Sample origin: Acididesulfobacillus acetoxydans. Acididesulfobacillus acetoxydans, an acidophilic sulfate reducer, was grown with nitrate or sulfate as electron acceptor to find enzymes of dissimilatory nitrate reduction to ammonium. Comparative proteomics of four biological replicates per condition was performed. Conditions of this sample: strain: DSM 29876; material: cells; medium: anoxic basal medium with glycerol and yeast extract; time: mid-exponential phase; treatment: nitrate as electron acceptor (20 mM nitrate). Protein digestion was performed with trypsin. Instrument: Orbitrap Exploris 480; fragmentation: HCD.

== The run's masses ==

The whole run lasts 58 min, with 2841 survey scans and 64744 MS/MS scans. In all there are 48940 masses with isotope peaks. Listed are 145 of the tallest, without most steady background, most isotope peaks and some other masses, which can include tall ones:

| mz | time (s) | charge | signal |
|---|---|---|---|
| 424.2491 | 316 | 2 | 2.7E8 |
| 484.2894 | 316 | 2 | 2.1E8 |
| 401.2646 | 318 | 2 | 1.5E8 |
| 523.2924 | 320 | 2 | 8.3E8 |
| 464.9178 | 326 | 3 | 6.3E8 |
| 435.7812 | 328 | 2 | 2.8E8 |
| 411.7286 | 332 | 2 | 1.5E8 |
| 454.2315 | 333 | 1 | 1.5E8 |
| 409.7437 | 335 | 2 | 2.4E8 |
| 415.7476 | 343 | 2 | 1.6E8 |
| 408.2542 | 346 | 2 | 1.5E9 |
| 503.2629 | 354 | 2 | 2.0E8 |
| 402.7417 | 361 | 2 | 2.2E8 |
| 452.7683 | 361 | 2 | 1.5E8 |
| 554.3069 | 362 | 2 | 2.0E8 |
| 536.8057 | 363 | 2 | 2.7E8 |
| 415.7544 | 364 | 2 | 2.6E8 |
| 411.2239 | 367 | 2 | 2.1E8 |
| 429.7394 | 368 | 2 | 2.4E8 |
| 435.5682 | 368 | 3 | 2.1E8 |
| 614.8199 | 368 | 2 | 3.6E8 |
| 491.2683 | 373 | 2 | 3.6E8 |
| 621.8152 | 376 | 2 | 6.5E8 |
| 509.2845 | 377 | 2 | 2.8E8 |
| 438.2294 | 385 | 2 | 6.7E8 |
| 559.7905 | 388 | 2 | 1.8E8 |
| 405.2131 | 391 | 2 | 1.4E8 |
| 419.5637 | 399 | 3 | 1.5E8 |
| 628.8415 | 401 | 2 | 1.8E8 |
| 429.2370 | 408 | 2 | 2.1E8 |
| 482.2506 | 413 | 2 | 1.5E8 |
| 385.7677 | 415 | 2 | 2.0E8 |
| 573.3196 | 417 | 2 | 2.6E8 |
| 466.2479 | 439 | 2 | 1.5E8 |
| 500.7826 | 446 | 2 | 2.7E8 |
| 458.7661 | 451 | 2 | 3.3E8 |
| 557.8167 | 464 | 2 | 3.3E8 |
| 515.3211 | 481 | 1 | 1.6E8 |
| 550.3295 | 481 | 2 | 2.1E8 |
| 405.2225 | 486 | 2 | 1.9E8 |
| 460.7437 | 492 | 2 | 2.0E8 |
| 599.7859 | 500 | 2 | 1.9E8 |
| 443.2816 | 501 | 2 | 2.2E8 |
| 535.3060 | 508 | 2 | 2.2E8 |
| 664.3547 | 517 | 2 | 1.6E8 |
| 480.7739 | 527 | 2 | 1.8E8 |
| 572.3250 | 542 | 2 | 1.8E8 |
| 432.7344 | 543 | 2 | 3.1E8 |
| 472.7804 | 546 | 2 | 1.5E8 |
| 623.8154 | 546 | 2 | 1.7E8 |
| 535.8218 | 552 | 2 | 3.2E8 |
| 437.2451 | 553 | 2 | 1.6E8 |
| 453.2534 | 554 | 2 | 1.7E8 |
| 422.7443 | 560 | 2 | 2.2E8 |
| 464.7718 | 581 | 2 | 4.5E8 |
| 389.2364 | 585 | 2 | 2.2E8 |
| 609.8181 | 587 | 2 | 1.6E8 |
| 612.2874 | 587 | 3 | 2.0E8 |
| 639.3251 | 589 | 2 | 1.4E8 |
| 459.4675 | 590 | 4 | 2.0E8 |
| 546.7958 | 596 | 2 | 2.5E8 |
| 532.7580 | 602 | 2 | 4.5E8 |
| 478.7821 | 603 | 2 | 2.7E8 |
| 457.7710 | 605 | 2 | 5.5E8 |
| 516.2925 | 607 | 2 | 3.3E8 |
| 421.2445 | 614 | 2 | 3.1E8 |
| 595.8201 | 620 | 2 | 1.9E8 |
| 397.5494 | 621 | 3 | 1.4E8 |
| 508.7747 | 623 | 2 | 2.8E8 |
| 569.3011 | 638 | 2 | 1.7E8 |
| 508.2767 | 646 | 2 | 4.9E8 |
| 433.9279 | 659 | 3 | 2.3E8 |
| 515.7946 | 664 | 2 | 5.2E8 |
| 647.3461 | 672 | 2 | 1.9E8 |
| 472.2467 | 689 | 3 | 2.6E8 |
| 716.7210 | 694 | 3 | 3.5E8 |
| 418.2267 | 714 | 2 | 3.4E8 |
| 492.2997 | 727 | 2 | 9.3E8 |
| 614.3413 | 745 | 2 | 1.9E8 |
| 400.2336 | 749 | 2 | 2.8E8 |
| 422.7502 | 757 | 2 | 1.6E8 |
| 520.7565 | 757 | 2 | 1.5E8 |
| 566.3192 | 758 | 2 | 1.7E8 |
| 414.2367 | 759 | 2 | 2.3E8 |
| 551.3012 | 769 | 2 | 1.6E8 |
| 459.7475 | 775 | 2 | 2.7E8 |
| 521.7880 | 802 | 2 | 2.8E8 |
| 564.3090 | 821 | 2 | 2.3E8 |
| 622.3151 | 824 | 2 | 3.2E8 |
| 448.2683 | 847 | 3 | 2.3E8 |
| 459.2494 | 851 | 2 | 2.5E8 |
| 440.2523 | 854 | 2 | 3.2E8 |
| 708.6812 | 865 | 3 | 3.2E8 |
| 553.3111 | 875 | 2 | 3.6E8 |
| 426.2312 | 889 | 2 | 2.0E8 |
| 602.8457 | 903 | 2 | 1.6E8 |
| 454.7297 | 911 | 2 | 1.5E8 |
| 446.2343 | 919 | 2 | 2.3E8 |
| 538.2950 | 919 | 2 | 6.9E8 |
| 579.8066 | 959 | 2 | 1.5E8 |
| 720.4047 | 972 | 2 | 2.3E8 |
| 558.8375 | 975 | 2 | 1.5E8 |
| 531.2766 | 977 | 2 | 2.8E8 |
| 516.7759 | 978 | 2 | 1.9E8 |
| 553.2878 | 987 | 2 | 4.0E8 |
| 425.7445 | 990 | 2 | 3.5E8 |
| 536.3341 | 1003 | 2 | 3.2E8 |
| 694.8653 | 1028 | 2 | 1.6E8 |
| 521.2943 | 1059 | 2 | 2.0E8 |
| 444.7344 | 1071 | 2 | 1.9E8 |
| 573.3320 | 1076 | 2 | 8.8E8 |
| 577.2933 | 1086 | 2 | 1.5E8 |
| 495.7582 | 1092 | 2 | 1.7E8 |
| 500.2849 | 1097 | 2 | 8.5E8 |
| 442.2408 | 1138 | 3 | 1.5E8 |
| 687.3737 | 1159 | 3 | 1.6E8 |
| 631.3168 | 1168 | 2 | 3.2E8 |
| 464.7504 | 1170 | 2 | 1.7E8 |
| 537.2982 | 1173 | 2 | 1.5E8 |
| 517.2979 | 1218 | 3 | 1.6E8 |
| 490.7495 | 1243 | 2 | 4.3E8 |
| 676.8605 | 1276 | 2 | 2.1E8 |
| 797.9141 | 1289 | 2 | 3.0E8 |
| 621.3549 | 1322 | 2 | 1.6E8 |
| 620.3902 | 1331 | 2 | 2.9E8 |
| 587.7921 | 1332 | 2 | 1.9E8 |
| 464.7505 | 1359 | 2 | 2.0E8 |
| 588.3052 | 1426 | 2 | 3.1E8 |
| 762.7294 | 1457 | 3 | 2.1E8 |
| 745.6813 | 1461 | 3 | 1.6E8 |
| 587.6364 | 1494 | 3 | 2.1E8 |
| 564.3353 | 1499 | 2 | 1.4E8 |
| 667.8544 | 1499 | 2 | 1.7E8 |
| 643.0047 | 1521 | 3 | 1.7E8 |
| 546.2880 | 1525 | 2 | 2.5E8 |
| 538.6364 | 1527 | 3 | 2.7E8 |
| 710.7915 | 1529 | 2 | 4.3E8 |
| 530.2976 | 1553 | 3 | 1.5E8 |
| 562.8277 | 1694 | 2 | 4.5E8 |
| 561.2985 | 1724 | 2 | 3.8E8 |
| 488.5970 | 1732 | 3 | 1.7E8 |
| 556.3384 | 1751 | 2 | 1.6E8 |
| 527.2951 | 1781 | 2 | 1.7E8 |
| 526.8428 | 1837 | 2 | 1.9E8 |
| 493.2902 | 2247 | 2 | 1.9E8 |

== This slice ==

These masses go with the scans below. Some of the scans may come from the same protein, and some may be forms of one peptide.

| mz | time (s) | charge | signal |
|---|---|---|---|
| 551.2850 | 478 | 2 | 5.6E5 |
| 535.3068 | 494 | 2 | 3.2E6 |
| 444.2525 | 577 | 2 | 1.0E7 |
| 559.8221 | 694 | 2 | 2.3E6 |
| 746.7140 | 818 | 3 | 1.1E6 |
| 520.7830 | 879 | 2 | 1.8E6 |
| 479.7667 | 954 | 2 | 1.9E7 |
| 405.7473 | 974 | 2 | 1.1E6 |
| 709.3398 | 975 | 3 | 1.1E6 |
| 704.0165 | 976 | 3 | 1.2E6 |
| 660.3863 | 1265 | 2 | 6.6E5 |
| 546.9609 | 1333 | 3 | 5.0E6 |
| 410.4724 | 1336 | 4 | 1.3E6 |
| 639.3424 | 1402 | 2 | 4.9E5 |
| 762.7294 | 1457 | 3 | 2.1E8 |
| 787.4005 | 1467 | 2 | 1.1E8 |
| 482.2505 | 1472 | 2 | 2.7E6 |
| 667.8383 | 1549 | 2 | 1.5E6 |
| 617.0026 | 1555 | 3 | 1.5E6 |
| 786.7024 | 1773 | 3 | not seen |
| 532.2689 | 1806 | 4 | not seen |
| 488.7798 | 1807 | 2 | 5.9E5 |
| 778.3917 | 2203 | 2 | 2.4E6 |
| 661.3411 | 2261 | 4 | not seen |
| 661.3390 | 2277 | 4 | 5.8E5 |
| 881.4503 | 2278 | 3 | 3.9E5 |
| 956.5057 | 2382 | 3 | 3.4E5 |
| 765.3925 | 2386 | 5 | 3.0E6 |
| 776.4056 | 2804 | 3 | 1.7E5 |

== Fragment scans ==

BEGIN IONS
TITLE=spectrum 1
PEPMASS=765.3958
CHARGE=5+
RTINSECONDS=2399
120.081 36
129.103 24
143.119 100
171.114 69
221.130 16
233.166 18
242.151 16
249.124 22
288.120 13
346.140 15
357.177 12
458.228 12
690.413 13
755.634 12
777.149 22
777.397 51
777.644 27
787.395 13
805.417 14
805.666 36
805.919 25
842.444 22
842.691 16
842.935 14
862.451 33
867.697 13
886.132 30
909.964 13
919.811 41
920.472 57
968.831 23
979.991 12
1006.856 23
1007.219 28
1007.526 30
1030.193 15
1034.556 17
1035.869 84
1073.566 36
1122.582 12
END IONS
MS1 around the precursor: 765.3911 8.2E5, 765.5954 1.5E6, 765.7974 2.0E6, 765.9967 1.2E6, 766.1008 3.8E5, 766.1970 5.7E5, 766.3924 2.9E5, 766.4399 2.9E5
Proposed sequence: GLADTFISNFTAGGGKIVDQEKYASGDKDFTSILTR 0.90
Source protein: Extracellular ligand-binding receptor (DEACI_0435, A0A8S0XAH4)
Fragment matches:
immonium F	120.08
a2	143.12
b2	171.11
internal TF-28	221.13
b3	242.15
internal TF	249.12
internal ADT	288.12
b4	357.18
b5	458.23
y6	690.41
y14^2+	787.40
b8	805.42
y15-18^2+	842.44
y15-17^2+	842.94
y24^3+	862.45
y25^3+	886.13
y26^3+	919.81
y27^3+	968.83
y17^2+	979.99
y28^3+	1006.86
y29^3+	1035.87
y30^3+	1073.57
y31^3+	1122.58

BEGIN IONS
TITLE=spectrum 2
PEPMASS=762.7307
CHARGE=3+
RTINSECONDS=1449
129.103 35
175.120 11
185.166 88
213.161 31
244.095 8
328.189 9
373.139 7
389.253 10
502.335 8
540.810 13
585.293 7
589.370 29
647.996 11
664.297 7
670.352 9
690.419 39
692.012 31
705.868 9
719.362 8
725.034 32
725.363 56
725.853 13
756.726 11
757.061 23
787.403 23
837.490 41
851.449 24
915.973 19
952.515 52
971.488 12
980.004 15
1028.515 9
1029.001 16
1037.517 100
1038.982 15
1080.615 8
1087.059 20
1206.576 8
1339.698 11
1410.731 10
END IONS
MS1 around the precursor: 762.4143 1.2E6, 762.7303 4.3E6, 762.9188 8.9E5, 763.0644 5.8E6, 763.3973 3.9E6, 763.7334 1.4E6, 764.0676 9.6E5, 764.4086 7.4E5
Against scan 1, this peptide measures about 1536.77 Da lighter. Shared peaks include scan 1's y6, y14^2+ and y17^2+.
Proposed sequence: IVDQEKYASGDKDFTSILTR 0.99
Source protein: Extracellular ligand-binding receptor (DEACI_0435, A0A8S0XAH4)
Fragment matches:
y1	175.12
a2	185.17
b2	213.16
internal DQ	244.10
b3	328.19
internal DQE	373.14
y3	389.25
y4	502.34
y9^2+	540.81
b5	585.29
y5	589.37
y12^2+	670.35
y6	690.42
y18^3+	692.01
y13^2+	705.87
y19^3+	725.03
y19^3+ 13C	725.36
precursor-18^3+	756.73
precursor-17^3+	757.06
y14^2+	787.40
y7	837.49
y15^2+	851.45
y16^2+	915.97
y8	952.52
y17-17^2+	971.49
y17^2+	980.00
y18-18^2+	1028.52
y18-17^2+	1029.00
y18^2+	1037.52
y9	1080.62
y19^2+	1087.06
b11	1206.58
y12	1339.70
y13	1410.73

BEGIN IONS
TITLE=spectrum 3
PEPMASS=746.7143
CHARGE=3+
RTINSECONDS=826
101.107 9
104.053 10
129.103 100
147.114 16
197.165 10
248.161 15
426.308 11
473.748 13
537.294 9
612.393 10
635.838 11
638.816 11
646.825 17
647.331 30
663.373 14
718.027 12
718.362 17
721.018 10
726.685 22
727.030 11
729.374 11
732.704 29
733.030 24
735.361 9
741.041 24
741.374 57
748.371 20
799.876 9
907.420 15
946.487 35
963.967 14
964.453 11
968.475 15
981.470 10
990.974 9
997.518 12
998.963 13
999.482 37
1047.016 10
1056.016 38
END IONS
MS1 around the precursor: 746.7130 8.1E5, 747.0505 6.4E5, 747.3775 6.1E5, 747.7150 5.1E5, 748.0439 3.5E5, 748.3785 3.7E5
Proposed sequence: KLALDVADNKSDPGEATTAATK, carrying a sodium ion in place of a proton (+21.982 Da) at an undetermined site 0.40 or other 0.60
Source protein: Extracellular ligand-binding receptor (DEACI_0435, A0A8S0XAH4), if the peptide is right
Fragment matches:
a1	101.11
y1-18	129.10
y1	147.11
y2	248.16
b4	426.31
y10^2+	473.75
b10-17^2+	537.29
y13^2+	638.82
b12^2+	646.83
y7	663.37
precursor-17^3+	741.04
precursor-17^3+ 13C	741.37
y16^2+	799.88
y10	946.49
y20^2+	998.96
y21-17^2+	1047.02

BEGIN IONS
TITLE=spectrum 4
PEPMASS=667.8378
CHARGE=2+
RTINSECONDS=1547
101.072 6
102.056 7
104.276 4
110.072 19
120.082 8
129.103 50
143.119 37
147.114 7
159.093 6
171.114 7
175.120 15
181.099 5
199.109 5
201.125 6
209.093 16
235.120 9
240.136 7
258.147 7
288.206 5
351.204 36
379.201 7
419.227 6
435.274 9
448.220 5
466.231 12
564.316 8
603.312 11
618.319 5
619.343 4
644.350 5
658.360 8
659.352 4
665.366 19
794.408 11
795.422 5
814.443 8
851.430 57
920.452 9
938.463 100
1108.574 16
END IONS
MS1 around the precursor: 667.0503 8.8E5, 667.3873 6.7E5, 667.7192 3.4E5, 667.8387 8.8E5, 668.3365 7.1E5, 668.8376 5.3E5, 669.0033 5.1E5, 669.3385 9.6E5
Proposed sequence: EPGLSGETEFLR 0.99
Source protein: Pyruvate:ferredoxin oxidoreductase (DEACI_1074, A0A8S0WWS8)
Fragment matches:
a1	102.06
immonium F	120.08
internal GL-28	143.12
internal GL	171.11
y1	175.12
a2	199.11
internal LS	201.13
b2-18	209.09
internal GLS-18	240.14
internal GLS	258.15
y2	288.21
b4-18	379.20
y3	435.27
b5-18	466.23
y4	564.32
y11^2+	603.31
y5	665.37
y6	794.41
y7	851.43
y8-18	920.45
y8	938.46
y10	1108.57

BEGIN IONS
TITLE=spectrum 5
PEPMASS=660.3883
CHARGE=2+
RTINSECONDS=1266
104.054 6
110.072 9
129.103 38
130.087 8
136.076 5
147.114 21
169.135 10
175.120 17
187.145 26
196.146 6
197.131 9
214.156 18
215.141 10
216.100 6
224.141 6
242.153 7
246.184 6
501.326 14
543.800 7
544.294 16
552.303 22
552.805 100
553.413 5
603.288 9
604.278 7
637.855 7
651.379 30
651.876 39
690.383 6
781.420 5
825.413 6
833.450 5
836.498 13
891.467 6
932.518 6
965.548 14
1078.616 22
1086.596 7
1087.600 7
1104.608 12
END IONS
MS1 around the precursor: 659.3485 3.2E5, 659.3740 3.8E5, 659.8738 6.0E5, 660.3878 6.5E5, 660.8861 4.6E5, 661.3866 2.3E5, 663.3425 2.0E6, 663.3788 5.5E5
Proposed sequence: QILEAKDYLVK 0.99
Source protein: Pyruvate:ferredoxin oxidoreductase (DEACI_1074, A0A8S0WWS8)
Fragment matches:
y1-18	129.10
y1-17	130.09
immonium Y	136.08
y1	147.11
a2	214.16
b2-18	224.14
b2	242.15
y2	246.18
precursor-18^2+	651.38
precursor-17^2+	651.88
b7-17	781.42
y7	836.50
y8	965.55
y9	1078.62

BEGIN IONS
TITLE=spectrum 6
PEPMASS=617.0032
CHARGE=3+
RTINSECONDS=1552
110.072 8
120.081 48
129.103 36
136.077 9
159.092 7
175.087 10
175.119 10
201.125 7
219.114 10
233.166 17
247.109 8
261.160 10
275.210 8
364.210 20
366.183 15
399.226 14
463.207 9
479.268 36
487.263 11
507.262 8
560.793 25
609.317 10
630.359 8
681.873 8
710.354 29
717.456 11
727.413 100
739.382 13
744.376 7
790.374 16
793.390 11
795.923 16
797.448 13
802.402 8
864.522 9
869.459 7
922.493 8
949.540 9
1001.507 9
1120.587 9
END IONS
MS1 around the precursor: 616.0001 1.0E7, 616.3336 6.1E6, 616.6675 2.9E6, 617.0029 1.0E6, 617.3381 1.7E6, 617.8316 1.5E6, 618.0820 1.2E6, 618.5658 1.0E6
Proposed sequence: unassigned

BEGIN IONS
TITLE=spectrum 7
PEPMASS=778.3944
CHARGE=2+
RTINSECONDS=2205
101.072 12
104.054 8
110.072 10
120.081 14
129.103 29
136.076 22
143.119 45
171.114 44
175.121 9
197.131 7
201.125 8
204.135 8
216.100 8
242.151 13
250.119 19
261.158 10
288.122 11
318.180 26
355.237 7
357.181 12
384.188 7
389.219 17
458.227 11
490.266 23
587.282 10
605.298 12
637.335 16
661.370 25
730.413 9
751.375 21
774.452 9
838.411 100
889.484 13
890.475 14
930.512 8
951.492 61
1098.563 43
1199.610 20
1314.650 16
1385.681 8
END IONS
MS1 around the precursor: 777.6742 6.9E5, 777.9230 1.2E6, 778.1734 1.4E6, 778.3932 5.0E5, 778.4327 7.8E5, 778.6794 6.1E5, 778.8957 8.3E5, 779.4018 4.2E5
Relative to scan 1, this peptide measures about 2267.17 Da lighter. Recurring here: that scan's b2, b3, b4 and b5.
Proposed sequence: GLADTFISNFTAGGGK 0.99
Source protein: Extracellular ligand-binding receptor (DEACI_0435, A0A8S0XAH4)
Fragment matches:
immonium F	120.08
y1-18	129.10
a2	143.12
b2	171.11
internal IS	201.13
y2	204.14
b3	242.15
y3	261.16
internal ADT	288.12
y4	318.18
b4	357.18
y5	389.22
b5	458.23
y6	490.27
b6-18	587.28
b6	605.30
y7	637.34
y8	751.38
y9	838.41
y10	951.49
y11	1098.56
y12	1199.61
y13	1314.65
y14	1385.68

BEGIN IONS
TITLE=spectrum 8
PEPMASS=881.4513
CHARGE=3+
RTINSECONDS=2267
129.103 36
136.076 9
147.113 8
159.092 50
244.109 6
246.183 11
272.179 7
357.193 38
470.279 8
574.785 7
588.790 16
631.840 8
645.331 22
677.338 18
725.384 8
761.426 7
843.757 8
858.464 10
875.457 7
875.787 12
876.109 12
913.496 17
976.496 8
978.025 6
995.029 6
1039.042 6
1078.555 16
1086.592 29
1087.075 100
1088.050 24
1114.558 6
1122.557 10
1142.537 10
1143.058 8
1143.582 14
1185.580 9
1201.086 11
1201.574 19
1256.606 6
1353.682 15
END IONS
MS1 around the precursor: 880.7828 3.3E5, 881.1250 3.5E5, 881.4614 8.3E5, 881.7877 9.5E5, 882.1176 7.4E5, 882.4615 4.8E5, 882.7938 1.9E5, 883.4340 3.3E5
Proposed sequence: IKGTNPDLIWLPGYYNDDGLIVK plus a calcium ion in place of two protons (+37.947 Da), site not determined 0.40 or other 0.60
Source protein: Extracellular ligand-binding receptor (DEACI_0435, A0A8S0XAH4), if the peptide is right
Fragment matches:
y1-18	129.10
immonium Y	136.08
y1	147.11
immonium W	159.09
y2	246.18
b10^2+	588.79
b11^2+	645.33
y12^2+	677.34
y22^3+	843.76
precursor-18^3+	875.46
precursor-18^3+ 13C	875.79
b20^2+	1142.54
y21^2+	1201.09
y11	1256.61
y12	1353.68

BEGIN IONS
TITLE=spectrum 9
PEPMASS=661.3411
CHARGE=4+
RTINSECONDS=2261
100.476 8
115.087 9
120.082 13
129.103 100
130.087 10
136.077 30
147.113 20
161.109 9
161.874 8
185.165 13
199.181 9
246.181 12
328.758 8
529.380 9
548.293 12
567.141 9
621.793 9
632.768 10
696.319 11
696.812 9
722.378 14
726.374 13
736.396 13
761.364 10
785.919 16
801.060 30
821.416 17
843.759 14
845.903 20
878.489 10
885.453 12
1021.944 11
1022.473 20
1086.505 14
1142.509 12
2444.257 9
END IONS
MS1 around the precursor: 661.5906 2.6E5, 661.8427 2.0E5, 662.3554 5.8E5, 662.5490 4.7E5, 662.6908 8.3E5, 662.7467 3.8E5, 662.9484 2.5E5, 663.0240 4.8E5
Proposed sequence: IKGTNPDLIWLPGYYNDDGLIVK and a calcium ion in place of two protons (+37.947 Da), position not fixed by the fragments 0.40 or other 0.60
Source protein: Extracellular ligand-binding receptor (DEACI_0435, A0A8S0XAH4), if the peptide is right
Fragment matches:
y1-18	129.10
y1-17	130.09
immonium Y	136.08
y1	147.11
y2	246.18
y5	529.38
y12^2+	696.32
b7	726.37
y22^3+	843.76
y14^2+	845.90

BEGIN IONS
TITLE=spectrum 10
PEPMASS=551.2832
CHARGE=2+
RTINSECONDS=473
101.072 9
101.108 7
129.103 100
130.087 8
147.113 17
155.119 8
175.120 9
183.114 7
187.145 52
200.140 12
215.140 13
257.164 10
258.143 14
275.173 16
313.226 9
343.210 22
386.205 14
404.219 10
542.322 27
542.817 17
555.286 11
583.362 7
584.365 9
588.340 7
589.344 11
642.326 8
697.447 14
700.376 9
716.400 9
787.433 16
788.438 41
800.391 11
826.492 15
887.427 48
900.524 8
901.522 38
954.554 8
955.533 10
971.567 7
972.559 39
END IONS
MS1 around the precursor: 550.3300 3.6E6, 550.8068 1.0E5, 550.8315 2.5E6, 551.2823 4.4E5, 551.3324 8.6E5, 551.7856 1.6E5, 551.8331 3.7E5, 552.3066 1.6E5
Proposed sequence: TLSGTSPDPAR 0.99
Source protein: ABC transporter (DEACI_1573, A0A8S0W3F8)
Fragment matches:
y1	175.12
a2	187.15
b2	215.14
y3	343.21
y5	555.29
y6	642.33
y8	800.39
y9	887.43
Likely interfering peptide: KAIAQAIEQK [z=2] - y1 147.11, b2 200.14, y2 275.17, b3 313.23, y3 404.22, b6 583.36, y5 588.34, y6 716.40, y7 787.43, y8 900.52

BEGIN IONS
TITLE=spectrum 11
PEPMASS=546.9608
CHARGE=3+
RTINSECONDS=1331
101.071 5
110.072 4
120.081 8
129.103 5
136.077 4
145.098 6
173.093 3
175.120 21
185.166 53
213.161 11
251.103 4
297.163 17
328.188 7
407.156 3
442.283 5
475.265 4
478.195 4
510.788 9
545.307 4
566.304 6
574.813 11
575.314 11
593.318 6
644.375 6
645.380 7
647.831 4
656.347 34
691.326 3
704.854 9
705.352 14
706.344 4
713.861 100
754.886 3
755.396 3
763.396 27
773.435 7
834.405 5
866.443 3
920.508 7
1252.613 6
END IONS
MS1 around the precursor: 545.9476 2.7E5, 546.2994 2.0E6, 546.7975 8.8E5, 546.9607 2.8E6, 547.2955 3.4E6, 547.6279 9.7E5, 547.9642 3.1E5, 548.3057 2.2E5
Proposed sequence: LVDYQALKDFRDR 0.99
Source protein: Pyruvate:ferredoxin oxidoreductase (DEACI_1074, A0A8S0WWS8)
Fragment matches:
immonium Q	101.07
immonium F	120.08
immonium Y	136.08
y1	175.12
a2	185.17
b2	213.16
y4^2+	297.16
b3	328.19
internal DYQ	407.16
y7^2+	475.27
internal DYQA	478.20
y8^2+	510.79
y9-17^2+	566.30
y9^2+	574.81
y9^2+ 13C	575.31
y4	593.32
y10-17^2+	647.83
y10^2+	656.35
y11-18^2+	704.85
y11-17^2+	705.35
y11^2+	713.86
y12-17^2+	754.89
y12^2+	763.40

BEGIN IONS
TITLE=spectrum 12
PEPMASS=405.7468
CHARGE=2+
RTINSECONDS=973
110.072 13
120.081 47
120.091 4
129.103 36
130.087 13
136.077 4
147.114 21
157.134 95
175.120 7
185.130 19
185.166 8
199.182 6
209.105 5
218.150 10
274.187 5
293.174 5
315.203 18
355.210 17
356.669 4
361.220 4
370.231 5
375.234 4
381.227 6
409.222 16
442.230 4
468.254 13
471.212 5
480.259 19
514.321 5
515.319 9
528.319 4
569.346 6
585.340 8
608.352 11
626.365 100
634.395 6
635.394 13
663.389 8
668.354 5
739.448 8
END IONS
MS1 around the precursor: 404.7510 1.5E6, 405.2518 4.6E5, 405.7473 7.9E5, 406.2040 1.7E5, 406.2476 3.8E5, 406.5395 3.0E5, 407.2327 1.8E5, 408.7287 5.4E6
Proposed sequence: ALGTLHAK 0.99
Source protein: Extracellular ligand-binding receptor (DEACI_0435, A0A8S0XAH4)
Fragment matches:
immonium H	110.07
y1-18	129.10
y1-17	130.09
y1	147.11
a2	157.13
b2	185.13
internal HA	209.11
y2	218.15
y3	355.21
y7-18^2+	361.22
y7^2+	370.23
internal GTLH	409.22
y5	569.35
y6-18	608.35
y6	626.37
y7	739.45

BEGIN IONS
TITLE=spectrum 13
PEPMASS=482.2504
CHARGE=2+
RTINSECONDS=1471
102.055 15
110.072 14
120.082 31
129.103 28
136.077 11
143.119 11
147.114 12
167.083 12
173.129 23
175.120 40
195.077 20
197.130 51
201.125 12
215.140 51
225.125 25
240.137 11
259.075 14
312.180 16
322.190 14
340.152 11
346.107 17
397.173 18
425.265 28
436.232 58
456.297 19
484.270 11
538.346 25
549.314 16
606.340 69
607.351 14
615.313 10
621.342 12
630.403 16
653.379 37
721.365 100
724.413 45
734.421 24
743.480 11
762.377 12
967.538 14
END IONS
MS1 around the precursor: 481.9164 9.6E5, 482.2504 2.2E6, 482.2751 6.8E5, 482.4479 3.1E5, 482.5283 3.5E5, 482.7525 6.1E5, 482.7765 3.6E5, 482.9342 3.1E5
Proposed sequence: ELDGLNFR 0.99
Source protein: Pyruvate:ferredoxin oxidoreductase (DEACI_1074, A0A8S0WWS8)
Fragment matches:
a1	102.06
immonium F	120.08
y1	175.12
a2	215.14
b2-18	225.13
y2	322.19
b3-18	340.15
b4-18	397.17
y3	436.23
y4	549.31
y5	606.34
y6	721.37

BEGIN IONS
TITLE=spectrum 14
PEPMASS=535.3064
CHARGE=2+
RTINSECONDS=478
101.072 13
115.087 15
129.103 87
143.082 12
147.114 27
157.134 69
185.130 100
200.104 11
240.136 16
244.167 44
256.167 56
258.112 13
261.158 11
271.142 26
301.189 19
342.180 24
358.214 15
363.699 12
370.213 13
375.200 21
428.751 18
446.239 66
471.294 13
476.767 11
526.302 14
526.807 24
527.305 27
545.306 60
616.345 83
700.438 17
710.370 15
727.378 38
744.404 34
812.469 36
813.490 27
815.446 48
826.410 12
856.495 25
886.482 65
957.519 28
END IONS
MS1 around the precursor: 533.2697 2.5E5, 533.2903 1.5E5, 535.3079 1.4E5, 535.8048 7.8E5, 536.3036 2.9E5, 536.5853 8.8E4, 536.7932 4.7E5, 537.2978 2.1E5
Proposed sequence: EKNNLLNPK 0.90
Source protein: Pyruvate:ferredoxin oxidoreductase (DEACI_1074, A0A8S0WWS8)
Fragment matches:
y1-18	129.10
y1	147.11
b2-18	240.14
y2	244.17
y3	358.21
y4	471.29
precursor-18^2+	526.30
y7	812.47

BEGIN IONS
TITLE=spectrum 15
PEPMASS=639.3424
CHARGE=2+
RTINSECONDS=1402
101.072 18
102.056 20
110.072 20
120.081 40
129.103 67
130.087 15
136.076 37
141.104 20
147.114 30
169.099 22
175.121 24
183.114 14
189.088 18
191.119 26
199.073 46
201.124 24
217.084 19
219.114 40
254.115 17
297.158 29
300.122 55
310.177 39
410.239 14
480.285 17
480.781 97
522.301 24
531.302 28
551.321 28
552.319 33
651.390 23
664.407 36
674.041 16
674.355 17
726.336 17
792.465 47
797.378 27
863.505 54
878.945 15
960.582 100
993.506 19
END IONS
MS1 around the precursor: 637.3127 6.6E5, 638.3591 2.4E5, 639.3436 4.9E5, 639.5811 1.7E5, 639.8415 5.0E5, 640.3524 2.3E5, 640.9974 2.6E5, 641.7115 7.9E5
Proposed sequence: DTTPAQLAAVYK 0.99
Source protein: Pyruvate:ferredoxin oxidoreductase (DEACI_1074, A0A8S0WWS8)
Fragment matches:
immonium Q	101.07
y1-18	129.10
y1-17	130.09
immonium Y	136.08
internal PA-28	141.10
y1	147.11
internal PA	169.10
a2	189.09
b2-18	199.07
b2	217.08
internal PAQ	297.16
b3-18	300.12
y2	310.18
internal PAQL	410.24
y4	480.29
y9^2+	480.78
y10-18^2+	522.30
y10^2+	531.30
y5	551.32
internal PAQLAA	552.32
y6	664.41
y7	792.47
y8	863.51

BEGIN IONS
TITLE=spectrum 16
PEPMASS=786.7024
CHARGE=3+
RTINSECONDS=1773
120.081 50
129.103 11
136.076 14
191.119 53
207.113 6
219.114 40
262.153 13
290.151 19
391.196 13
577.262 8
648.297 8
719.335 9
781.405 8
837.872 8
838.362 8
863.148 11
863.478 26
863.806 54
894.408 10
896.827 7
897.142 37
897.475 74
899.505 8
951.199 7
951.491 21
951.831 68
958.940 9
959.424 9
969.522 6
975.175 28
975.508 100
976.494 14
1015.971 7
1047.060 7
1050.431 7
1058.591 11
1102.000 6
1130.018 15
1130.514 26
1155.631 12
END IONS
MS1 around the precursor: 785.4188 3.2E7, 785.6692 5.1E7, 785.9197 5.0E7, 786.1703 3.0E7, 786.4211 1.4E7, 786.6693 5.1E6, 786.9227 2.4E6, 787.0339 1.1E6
Proposed sequence: VGGDLELTGGQAMFGQEAQNGIK, carrying a potassium ion in place of a proton (+37.956 Da) at an undetermined site 0.40 or other 0.60
Source protein: Extracellular ligand-binding receptor (DEACI_0435, A0A8S0XAH4), if the peptide is right
Fragment matches:
immonium F	120.08
a2	129.10
y16^2+	837.87
y17^2+	894.41
y18^2+	958.94
y22^2+	1130.02
y22^2+ 13C	1130.51

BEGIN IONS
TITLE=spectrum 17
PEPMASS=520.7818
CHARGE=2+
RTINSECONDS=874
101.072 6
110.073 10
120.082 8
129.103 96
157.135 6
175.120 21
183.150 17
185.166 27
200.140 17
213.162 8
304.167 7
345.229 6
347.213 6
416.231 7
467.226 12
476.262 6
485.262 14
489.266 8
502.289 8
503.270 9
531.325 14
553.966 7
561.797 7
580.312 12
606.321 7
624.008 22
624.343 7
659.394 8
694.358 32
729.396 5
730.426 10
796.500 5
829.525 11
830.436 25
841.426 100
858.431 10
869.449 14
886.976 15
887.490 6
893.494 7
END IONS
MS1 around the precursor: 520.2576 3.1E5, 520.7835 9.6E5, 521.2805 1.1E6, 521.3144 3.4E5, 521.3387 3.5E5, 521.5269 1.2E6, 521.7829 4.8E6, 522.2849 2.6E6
Proposed sequence: AKFNLYER 0.99
Source protein: Endonuclease, Uma2 (Restriction endonuclease fold) (DEACI_0522, A0A8S0X3Q5)
Fragment matches:
immonium F	120.08
y1	175.12
b2	200.14
y2	304.17
b3	347.21
y3	467.23
y7-18^2+	476.26
y7^2+	485.26
y4	580.31
y5	694.36
y6	841.43
Likely interfering peptide: VLPISERHEKYAQSVVAR [z=4] - b2 213.16, y3 345.23, y5 531.33, y7 730.43, y8 893.49

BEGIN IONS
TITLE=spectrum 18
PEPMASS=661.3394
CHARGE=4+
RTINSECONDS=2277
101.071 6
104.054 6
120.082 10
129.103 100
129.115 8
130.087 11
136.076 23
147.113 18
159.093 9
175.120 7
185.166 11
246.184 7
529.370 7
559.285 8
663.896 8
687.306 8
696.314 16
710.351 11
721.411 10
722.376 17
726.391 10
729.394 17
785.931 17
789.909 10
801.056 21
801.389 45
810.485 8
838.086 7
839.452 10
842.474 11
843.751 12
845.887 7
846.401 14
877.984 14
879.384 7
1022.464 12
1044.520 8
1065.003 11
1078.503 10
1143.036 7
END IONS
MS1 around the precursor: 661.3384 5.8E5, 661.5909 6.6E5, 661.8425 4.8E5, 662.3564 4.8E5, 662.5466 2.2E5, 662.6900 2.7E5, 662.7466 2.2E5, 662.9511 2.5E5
Proposed sequence: IKGTNPDLIWLPGYYNDDGLIVK + a calcium ion in place of two protons (+37.947 Da) (site open) 0.40 or other 0.60
Source protein: Extracellular ligand-binding receptor (DEACI_0435, A0A8S0XAH4), if the peptide is right
Fragment matches:
y1-18	129.10
y1-17	130.09
immonium Y	136.08
y1	147.11
immonium W	159.09
y2	246.18
y5	529.37
y12-18^2+	687.31
y12^2+	696.31
b7	726.39
b8	839.45
y22^3+	843.75
y14^2+	845.89
y18^2+	1065.00

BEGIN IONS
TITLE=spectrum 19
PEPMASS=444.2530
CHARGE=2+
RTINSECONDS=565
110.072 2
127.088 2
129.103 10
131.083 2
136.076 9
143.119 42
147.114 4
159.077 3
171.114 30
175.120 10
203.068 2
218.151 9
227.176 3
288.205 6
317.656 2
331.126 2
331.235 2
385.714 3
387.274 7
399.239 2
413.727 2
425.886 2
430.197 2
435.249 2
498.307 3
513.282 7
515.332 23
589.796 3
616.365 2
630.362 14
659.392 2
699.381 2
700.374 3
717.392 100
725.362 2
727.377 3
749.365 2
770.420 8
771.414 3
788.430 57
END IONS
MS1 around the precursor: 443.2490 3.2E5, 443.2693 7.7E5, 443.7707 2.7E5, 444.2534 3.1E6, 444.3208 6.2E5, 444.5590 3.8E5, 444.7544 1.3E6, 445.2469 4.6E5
Proposed sequence: VASDQVLR 0.99
Source protein: Pyruvate:ferredoxin oxidoreductase (DEACI_1074, A0A8S0WWS8)
Fragment matches:
internal AS-28	131.08
a2	143.12
internal AS	159.08
b2	171.11
y1	175.12
internal SD	203.07
y2	288.21
internal SDQ	331.13
y7-18^2+	385.71
y3	387.27
internal SDQV	430.20
precursor-18^2+	435.25
y4-17	498.31
y4	515.33
y5	630.36
y6-18	699.38
y6	717.39
y7-18	770.42
y7	788.43

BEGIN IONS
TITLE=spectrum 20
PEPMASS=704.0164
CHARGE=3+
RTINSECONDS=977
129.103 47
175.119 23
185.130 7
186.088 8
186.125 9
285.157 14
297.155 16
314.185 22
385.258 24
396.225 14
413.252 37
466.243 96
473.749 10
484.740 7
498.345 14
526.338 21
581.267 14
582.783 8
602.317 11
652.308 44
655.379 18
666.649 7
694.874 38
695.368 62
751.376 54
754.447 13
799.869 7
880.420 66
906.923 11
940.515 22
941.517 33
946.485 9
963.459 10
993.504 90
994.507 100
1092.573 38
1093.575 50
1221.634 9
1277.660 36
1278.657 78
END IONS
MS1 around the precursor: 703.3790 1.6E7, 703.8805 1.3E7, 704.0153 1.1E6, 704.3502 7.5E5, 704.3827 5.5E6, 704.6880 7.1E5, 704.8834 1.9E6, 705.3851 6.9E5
Proposed sequence: LALDVADNKSDPGEATTAATK, carrying a sodium ion in place of a proton (+21.982 Da) at an undetermined site 0.40 or other 0.60
Source protein: Extracellular ligand-binding receptor (DEACI_0435, A0A8S0XAH4), if the peptide is right
Fragment matches:
y1-18	129.10
b2	185.13
y10^2+	473.75
b11^2+	582.78
y16^2+	799.87
y18^2+	906.92
b9	940.52
y10	946.49
y19^2+	963.46

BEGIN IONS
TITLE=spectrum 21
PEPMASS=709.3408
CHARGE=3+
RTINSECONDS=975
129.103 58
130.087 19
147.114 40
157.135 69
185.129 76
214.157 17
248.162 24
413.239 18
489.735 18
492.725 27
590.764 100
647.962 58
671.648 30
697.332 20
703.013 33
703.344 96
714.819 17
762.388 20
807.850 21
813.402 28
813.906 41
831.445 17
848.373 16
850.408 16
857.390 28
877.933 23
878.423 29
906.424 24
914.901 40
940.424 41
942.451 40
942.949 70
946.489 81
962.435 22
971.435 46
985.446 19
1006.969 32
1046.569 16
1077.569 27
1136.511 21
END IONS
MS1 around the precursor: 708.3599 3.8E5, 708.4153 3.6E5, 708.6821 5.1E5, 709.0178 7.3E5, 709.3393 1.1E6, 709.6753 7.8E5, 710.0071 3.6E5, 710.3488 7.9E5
Proposed sequence: LALDVADNKSDPGEATTAATK plus a calcium ion in place of two protons (+37.947 Da), site not determined 0.40 or other 0.60
Source protein: Extracellular ligand-binding receptor (DEACI_0435, A0A8S0XAH4), if the peptide is right
Fragment matches:
y1-18	129.10
y1-17	130.09
y1	147.11
a2	157.14
b2	185.13
y2	248.16
b4	413.24
b11^2+	590.76
y19^3+	647.96
y20^3+	671.65
precursor-18^3+	703.34
y14^2+	714.82
y16^2+	807.85
y17-18^2+	848.37
y17^2+	857.39
y18^2+	914.90
y10	946.49
y19-18^2+	962.44
y19^2+	971.44
y20^2+	1006.97

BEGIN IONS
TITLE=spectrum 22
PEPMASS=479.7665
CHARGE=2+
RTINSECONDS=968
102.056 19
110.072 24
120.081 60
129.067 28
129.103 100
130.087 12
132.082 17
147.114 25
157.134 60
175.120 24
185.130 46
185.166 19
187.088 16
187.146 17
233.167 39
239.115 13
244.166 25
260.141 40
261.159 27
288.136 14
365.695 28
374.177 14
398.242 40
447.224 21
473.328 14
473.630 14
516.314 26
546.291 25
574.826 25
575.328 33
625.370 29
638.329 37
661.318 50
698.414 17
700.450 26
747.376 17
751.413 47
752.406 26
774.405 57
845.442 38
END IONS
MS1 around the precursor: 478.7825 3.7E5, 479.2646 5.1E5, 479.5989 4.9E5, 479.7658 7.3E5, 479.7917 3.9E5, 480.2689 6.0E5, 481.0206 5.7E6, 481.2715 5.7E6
Proposed sequence: LALDVADNK 0.99
Source protein: Extracellular ligand-binding receptor (DEACI_0435, A0A8S0XAH4)
Fragment matches:
y1-18	129.10
y1-17	130.09
y1	147.11
a2	157.13
b2	185.13
y2	261.16
y4	447.22
y5	546.29
y6	661.32
y7	774.41
y8	845.44

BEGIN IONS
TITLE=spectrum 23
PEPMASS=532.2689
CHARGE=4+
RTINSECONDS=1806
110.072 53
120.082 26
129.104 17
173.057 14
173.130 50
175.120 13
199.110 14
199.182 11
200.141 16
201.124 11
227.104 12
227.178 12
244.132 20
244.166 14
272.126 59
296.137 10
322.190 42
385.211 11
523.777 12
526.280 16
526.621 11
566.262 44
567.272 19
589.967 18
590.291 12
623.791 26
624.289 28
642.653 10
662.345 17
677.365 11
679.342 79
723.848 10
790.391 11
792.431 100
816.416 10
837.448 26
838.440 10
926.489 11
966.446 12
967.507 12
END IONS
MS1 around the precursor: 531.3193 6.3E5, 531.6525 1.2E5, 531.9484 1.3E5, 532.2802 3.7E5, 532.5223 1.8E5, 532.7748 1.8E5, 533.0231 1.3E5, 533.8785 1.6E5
Proposed sequence: SLASHALSIFGDHQDVMAAR 0.90
Source protein: Pyruvate:ferredoxin oxidoreductase (DEACI_1074, A0A8S0WWS8)
Fragment matches:
immonium H	110.07
immonium F	120.08
a2	173.13
y1	175.12
b2	201.12
a3	244.17
internal ASH	296.14
y16^3+	589.97
y11^2+	623.79
y11^2+ 13C	624.29
y18^3+	642.65
y13^2+	723.85
y7	790.39
Likely interfering peptide: DGVLLEDFR [z=2] - b2 173.06, b3 272.13, y2 322.19, b4 385.21, y4 566.26, y5 679.34, y6 792.43

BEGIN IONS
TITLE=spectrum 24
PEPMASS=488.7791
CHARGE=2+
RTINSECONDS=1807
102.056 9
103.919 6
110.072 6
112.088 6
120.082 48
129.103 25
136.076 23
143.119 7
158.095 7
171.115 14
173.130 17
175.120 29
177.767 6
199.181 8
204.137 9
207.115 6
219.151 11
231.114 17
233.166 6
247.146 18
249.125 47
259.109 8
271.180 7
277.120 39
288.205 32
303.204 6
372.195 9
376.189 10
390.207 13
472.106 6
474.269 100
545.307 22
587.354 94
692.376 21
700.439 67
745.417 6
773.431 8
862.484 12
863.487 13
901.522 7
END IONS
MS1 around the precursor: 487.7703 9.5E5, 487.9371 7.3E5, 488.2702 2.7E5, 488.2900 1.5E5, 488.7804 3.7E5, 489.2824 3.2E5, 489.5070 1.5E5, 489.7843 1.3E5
Proposed sequence: EFLLGEIR 0.99
Source protein: Pyruvate:ferredoxin oxidoreductase (DEACI_1074, A0A8S0WWS8)
Fragment matches:
a1	102.06
immonium R-17	112.09
immonium F	120.08
internal LG-28	143.12
y1-17	158.10
internal LG	171.12
y1	175.12
a2	249.13
b2-18	259.11
y2-17	271.18
b2	277.12
y2	288.21
b3-18	372.20
b3	390.21
y4	474.27
y5	587.35
y6	700.44

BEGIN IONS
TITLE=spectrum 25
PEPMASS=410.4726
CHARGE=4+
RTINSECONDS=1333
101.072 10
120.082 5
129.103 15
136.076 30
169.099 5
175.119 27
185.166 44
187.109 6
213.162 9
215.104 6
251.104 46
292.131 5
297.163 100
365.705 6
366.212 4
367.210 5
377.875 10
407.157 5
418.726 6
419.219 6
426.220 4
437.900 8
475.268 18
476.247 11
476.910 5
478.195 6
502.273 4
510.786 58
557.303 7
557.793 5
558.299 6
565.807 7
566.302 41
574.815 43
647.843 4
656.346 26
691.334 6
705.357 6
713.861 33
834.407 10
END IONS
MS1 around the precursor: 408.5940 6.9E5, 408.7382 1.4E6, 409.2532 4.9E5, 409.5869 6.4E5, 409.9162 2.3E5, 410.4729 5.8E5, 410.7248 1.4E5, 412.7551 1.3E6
The same neutral mass as scan 11, at another charge and at about the same time. Recurring here: scan 11's b2, y1, y4^2+, y7^2+, y8^2+, y9^2+, y10^2+ and y11^2+.
Proposed sequence: LVDYQALKDFRDR 0.99
Source protein: Pyruvate:ferredoxin oxidoreductase (DEACI_1074, A0A8S0WWS8)
Fragment matches:
immonium Q	101.07
immonium F	120.08
immonium Y	136.08
y1	175.12
a2	185.17
internal VD-28	187.11
b2	213.16
internal VD	215.10
internal YQ	292.13
y4^2+	297.16
internal DYQ	407.16
y6^2+	418.73
y10^3+	437.90
y7^2+	475.27
y11^3+	476.25
internal DYQA	478.20
y8-17^2+	502.27
y8^2+	510.79
y9-18^2+	565.81
y9-17^2+	566.30
y9^2+	574.82
y10^2+	656.35
y11^2+	713.86

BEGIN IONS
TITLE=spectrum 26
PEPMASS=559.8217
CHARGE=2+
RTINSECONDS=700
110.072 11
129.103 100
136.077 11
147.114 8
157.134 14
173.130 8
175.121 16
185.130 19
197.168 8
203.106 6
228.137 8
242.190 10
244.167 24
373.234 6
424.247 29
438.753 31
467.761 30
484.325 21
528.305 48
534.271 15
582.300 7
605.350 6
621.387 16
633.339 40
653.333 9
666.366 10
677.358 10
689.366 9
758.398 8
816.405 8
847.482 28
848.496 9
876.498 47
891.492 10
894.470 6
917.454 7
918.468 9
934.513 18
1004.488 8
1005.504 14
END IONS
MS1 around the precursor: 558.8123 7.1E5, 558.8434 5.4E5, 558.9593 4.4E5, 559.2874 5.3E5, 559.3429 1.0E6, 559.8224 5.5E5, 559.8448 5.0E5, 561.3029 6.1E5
Proposed sequence: ALSPEHPVLR 0.99
Source protein: Pyruvate:ferredoxin oxidoreductase (DEACI_1074, A0A8S0WWS8)
Fragment matches:
immonium H	110.07
a2	157.13
y1	175.12
b2	185.13
a3	244.17
y7^2+	424.25
y8^2+	467.76
y4	484.33
y5	621.39
y7	847.48
y8	934.51

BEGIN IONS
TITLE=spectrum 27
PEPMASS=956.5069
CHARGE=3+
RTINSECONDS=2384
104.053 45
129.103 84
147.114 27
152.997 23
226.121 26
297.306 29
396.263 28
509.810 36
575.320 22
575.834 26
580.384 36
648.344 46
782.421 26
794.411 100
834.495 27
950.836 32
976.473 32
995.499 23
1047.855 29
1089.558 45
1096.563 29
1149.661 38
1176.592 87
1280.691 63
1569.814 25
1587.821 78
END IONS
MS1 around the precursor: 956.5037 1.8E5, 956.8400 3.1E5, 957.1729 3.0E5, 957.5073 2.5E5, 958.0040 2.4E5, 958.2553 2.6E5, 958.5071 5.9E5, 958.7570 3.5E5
Proposed sequence: AIKGPLPQVNMMPTGGVSLDNVSDWIK 0.90
Source protein: 2-dehydro-3-deoxy-phosphogluconate aldolase (DEACI_3294, A0A8S0Y402)
Fragment matches:
immonium M	104.05
y1-18	129.10
y1	147.11
internal PQ	226.12
internal IKGP	396.26
b10^2+	509.81
b11^2+	575.32
b6	580.38
y5	648.34
y15^2+	794.41
precursor-17^3+	950.84
y8	976.47
b20-17^2+	995.50
y9	1089.56
b11	1149.66
y10	1176.59
b12	1280.69
y15-18	1569.81
y15	1587.82

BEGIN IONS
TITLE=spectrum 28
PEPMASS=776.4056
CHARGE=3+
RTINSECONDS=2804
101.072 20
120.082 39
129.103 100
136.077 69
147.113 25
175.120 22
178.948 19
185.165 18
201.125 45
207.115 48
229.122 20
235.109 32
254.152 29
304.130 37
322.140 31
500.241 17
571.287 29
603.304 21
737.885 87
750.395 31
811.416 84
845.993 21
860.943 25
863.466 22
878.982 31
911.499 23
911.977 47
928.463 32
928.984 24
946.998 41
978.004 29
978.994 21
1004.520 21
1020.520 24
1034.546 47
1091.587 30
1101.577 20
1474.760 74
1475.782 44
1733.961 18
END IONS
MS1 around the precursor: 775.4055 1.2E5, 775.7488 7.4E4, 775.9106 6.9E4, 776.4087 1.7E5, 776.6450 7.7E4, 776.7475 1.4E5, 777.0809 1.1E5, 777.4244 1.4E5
Proposed sequence: YASLATVFPDAAEKLFEVAER 0.90
Source protein: Pyruvate:ferredoxin oxidoreductase (DEACI_1074, A0A8S0WWS8)
Fragment matches:
immonium F	120.08
immonium Y	136.08
y1	175.12
internal SL	201.13
a2	207.12
y4-17^2+	229.12
b2	235.11
b3-18	304.13
b3	322.14
y5	603.30
y13^2+	737.89
y14^2+	811.42
y15^2+	860.94
y7	863.47
y17^2+	947.00
y13	1474.76

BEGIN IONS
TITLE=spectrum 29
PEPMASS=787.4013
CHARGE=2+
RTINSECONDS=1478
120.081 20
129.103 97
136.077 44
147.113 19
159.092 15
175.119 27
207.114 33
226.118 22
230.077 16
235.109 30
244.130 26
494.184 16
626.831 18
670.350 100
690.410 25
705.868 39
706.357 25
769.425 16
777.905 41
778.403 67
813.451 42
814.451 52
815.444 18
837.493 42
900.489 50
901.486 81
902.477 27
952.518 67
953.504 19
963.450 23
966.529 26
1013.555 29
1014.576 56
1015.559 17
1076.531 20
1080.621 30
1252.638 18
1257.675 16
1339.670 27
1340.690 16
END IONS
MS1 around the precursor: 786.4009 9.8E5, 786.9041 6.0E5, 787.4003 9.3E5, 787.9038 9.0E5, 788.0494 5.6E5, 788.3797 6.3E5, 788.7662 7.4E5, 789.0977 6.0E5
Against scan 2, this peptide measures about 712.38 Da lighter. The peaks in common include that scan's y1, y6, y7, y8, y9, y12, y12^2+ and y13^2+. Moved by the same mass: scan 2's b11 to 494.18 (b5 here).
Proposed sequence: YASGDKDFTSILTR 0.99
Source protein: Extracellular ligand-binding receptor (DEACI_0435, A0A8S0XAH4)
Fragment matches:
immonium F	120.08
immonium Y	136.08
y1	175.12
a2	207.11
b2	235.11
internal DK	244.13
b5	494.18
y11^2+	626.83
y12^2+	670.35
y6	690.41
y13^2+	705.87
precursor-18^2+	778.40
y7	837.49
y8	952.52
y9	1080.62
y11	1252.64
y12	1339.67

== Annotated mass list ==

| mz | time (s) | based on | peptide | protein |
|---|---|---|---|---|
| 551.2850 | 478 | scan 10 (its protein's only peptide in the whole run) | TLSGTSPDPAR | ABC transporter (A0A8S0W3F8) (rests on one peptide) |
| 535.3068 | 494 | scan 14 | EKNNLLNPK | Pyruvate:ferredoxin oxidoreductase (A0A8S0WWS8) |
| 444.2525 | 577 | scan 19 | VASDQVLR | Pyruvate:ferredoxin oxidoreductase (A0A8S0WWS8) |
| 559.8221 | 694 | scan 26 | ALSPEHPVLR | Pyruvate:ferredoxin oxidoreductase (A0A8S0WWS8) |
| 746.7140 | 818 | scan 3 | KLALDVADNKSDPGEATTAATK + a sodium ion in place of a proton (+21.982 Da) (site open) (only a guess) | Extracellular ligand-binding receptor (A0A8S0XAH4), if the peptide is right |
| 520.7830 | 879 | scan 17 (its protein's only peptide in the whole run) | AKFNLYER | Endonuclease, Uma2 (Restriction endonuclease fold) (A0A8S0X3Q5) (rests on one peptide) |
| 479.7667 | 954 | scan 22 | LALDVADNK | Extracellular ligand-binding receptor (A0A8S0XAH4) |
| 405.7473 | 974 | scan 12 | ALGTLHAK | Extracellular ligand-binding receptor (A0A8S0XAH4) |
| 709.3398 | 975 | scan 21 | LALDVADNKSDPGEATTAATK and a calcium ion in place of two protons (+37.947 Da), position not fixed by the fragments (only a guess) | Extracellular ligand-binding receptor (A0A8S0XAH4), if the peptide is right |
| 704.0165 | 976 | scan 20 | LALDVADNKSDPGEATTAATK plus a sodium ion in place of a proton (+21.982 Da), site not determined (only a guess) | Extracellular ligand-binding receptor (A0A8S0XAH4), if the peptide is right |
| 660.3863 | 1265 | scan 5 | QILEAKDYLVK | Pyruvate:ferredoxin oxidoreductase (A0A8S0WWS8) |
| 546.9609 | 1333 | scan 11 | LVDYQALKDFRDR | Pyruvate:ferredoxin oxidoreductase (A0A8S0WWS8) |
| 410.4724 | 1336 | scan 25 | LVDYQALKDFRDR | Pyruvate:ferredoxin oxidoreductase (A0A8S0WWS8) |
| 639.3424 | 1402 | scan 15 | DTTPAQLAAVYK | Pyruvate:ferredoxin oxidoreductase (A0A8S0WWS8) |
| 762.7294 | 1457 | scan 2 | IVDQEKYASGDKDFTSILTR | Extracellular ligand-binding receptor (A0A8S0XAH4) |
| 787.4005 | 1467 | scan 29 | YASGDKDFTSILTR | Extracellular ligand-binding receptor (A0A8S0XAH4) |
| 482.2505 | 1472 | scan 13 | ELDGLNFR | Pyruvate:ferredoxin oxidoreductase (A0A8S0WWS8) |
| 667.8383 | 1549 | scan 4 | EPGLSGETEFLR | Pyruvate:ferredoxin oxidoreductase (A0A8S0WWS8) |
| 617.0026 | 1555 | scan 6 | unassigned | - |
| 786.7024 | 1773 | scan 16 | VGGDLELTGGQAMFGQEAQNGIK with a potassium ion in place of a proton (+37.956 Da) (unlocalised) (only a guess) | Extracellular ligand-binding receptor (A0A8S0XAH4), if the peptide is right |
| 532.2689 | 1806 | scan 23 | SLASHALSIFGDHQDVMAAR | Pyruvate:ferredoxin oxidoreductase (A0A8S0WWS8) |
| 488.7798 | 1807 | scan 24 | EFLLGEIR | Pyruvate:ferredoxin oxidoreductase (A0A8S0WWS8) |
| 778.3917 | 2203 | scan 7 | GLADTFISNFTAGGGK | Extracellular ligand-binding receptor (A0A8S0XAH4) |
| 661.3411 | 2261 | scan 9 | IKGTNPDLIWLPGYYNDDGLIVK, carrying a calcium ion in place of two protons (+37.947 Da) at an undetermined site (only a guess) | Extracellular ligand-binding receptor (A0A8S0XAH4), if the peptide is right |
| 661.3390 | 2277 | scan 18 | IKGTNPDLIWLPGYYNDDGLIVK + a calcium ion in place of two protons (+37.947 Da) (site open) (only a guess) | Extracellular ligand-binding receptor (A0A8S0XAH4), if the peptide is right |
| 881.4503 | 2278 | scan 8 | IKGTNPDLIWLPGYYNDDGLIVK, carrying a calcium ion in place of two protons (+37.947 Da) at an undetermined site (only a guess) | Extracellular ligand-binding receptor (A0A8S0XAH4), if the peptide is right |
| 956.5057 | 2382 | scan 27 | AIKGPLPQVNMMPTGGVSLDNVSDWIK | 2-dehydro-3-deoxy-phosphogluconate aldolase (A0A8S0Y402) |
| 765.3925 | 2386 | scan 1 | GLADTFISNFTAGGGKIVDQEKYASGDKDFTSILTR | Extracellular ligand-binding receptor (A0A8S0XAH4) |
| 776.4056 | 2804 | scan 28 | YASLATVFPDAAEKLFEVAER | Pyruvate:ferredoxin oxidoreductase (A0A8S0WWS8) |

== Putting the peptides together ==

- Scans 1, 2, 7, 12, 22 and 29: 6 peptides of Extracellular ligand-binding receptor (DEACI_0435, A0A8S0XAH4). These scans cover residues 78-86, 170-177 and 192-227 of its 390 residues. Scans 3, 8, 9, 16, 18, 20 and 21 may belong here too.
- Scans 4, 5, 11, 13, 14, 15, 19, 23, 24, 25, 26 and 28: 11 peptides of Pyruvate:ferredoxin oxidoreductase (DEACI_1074, A0A8S0WWS8). These scans cover residues 115-134, 194-216, 368-379, 629-640, 732-739, 788-796, 927-934, 949-959 and 1131-1159 of its 1179 residues.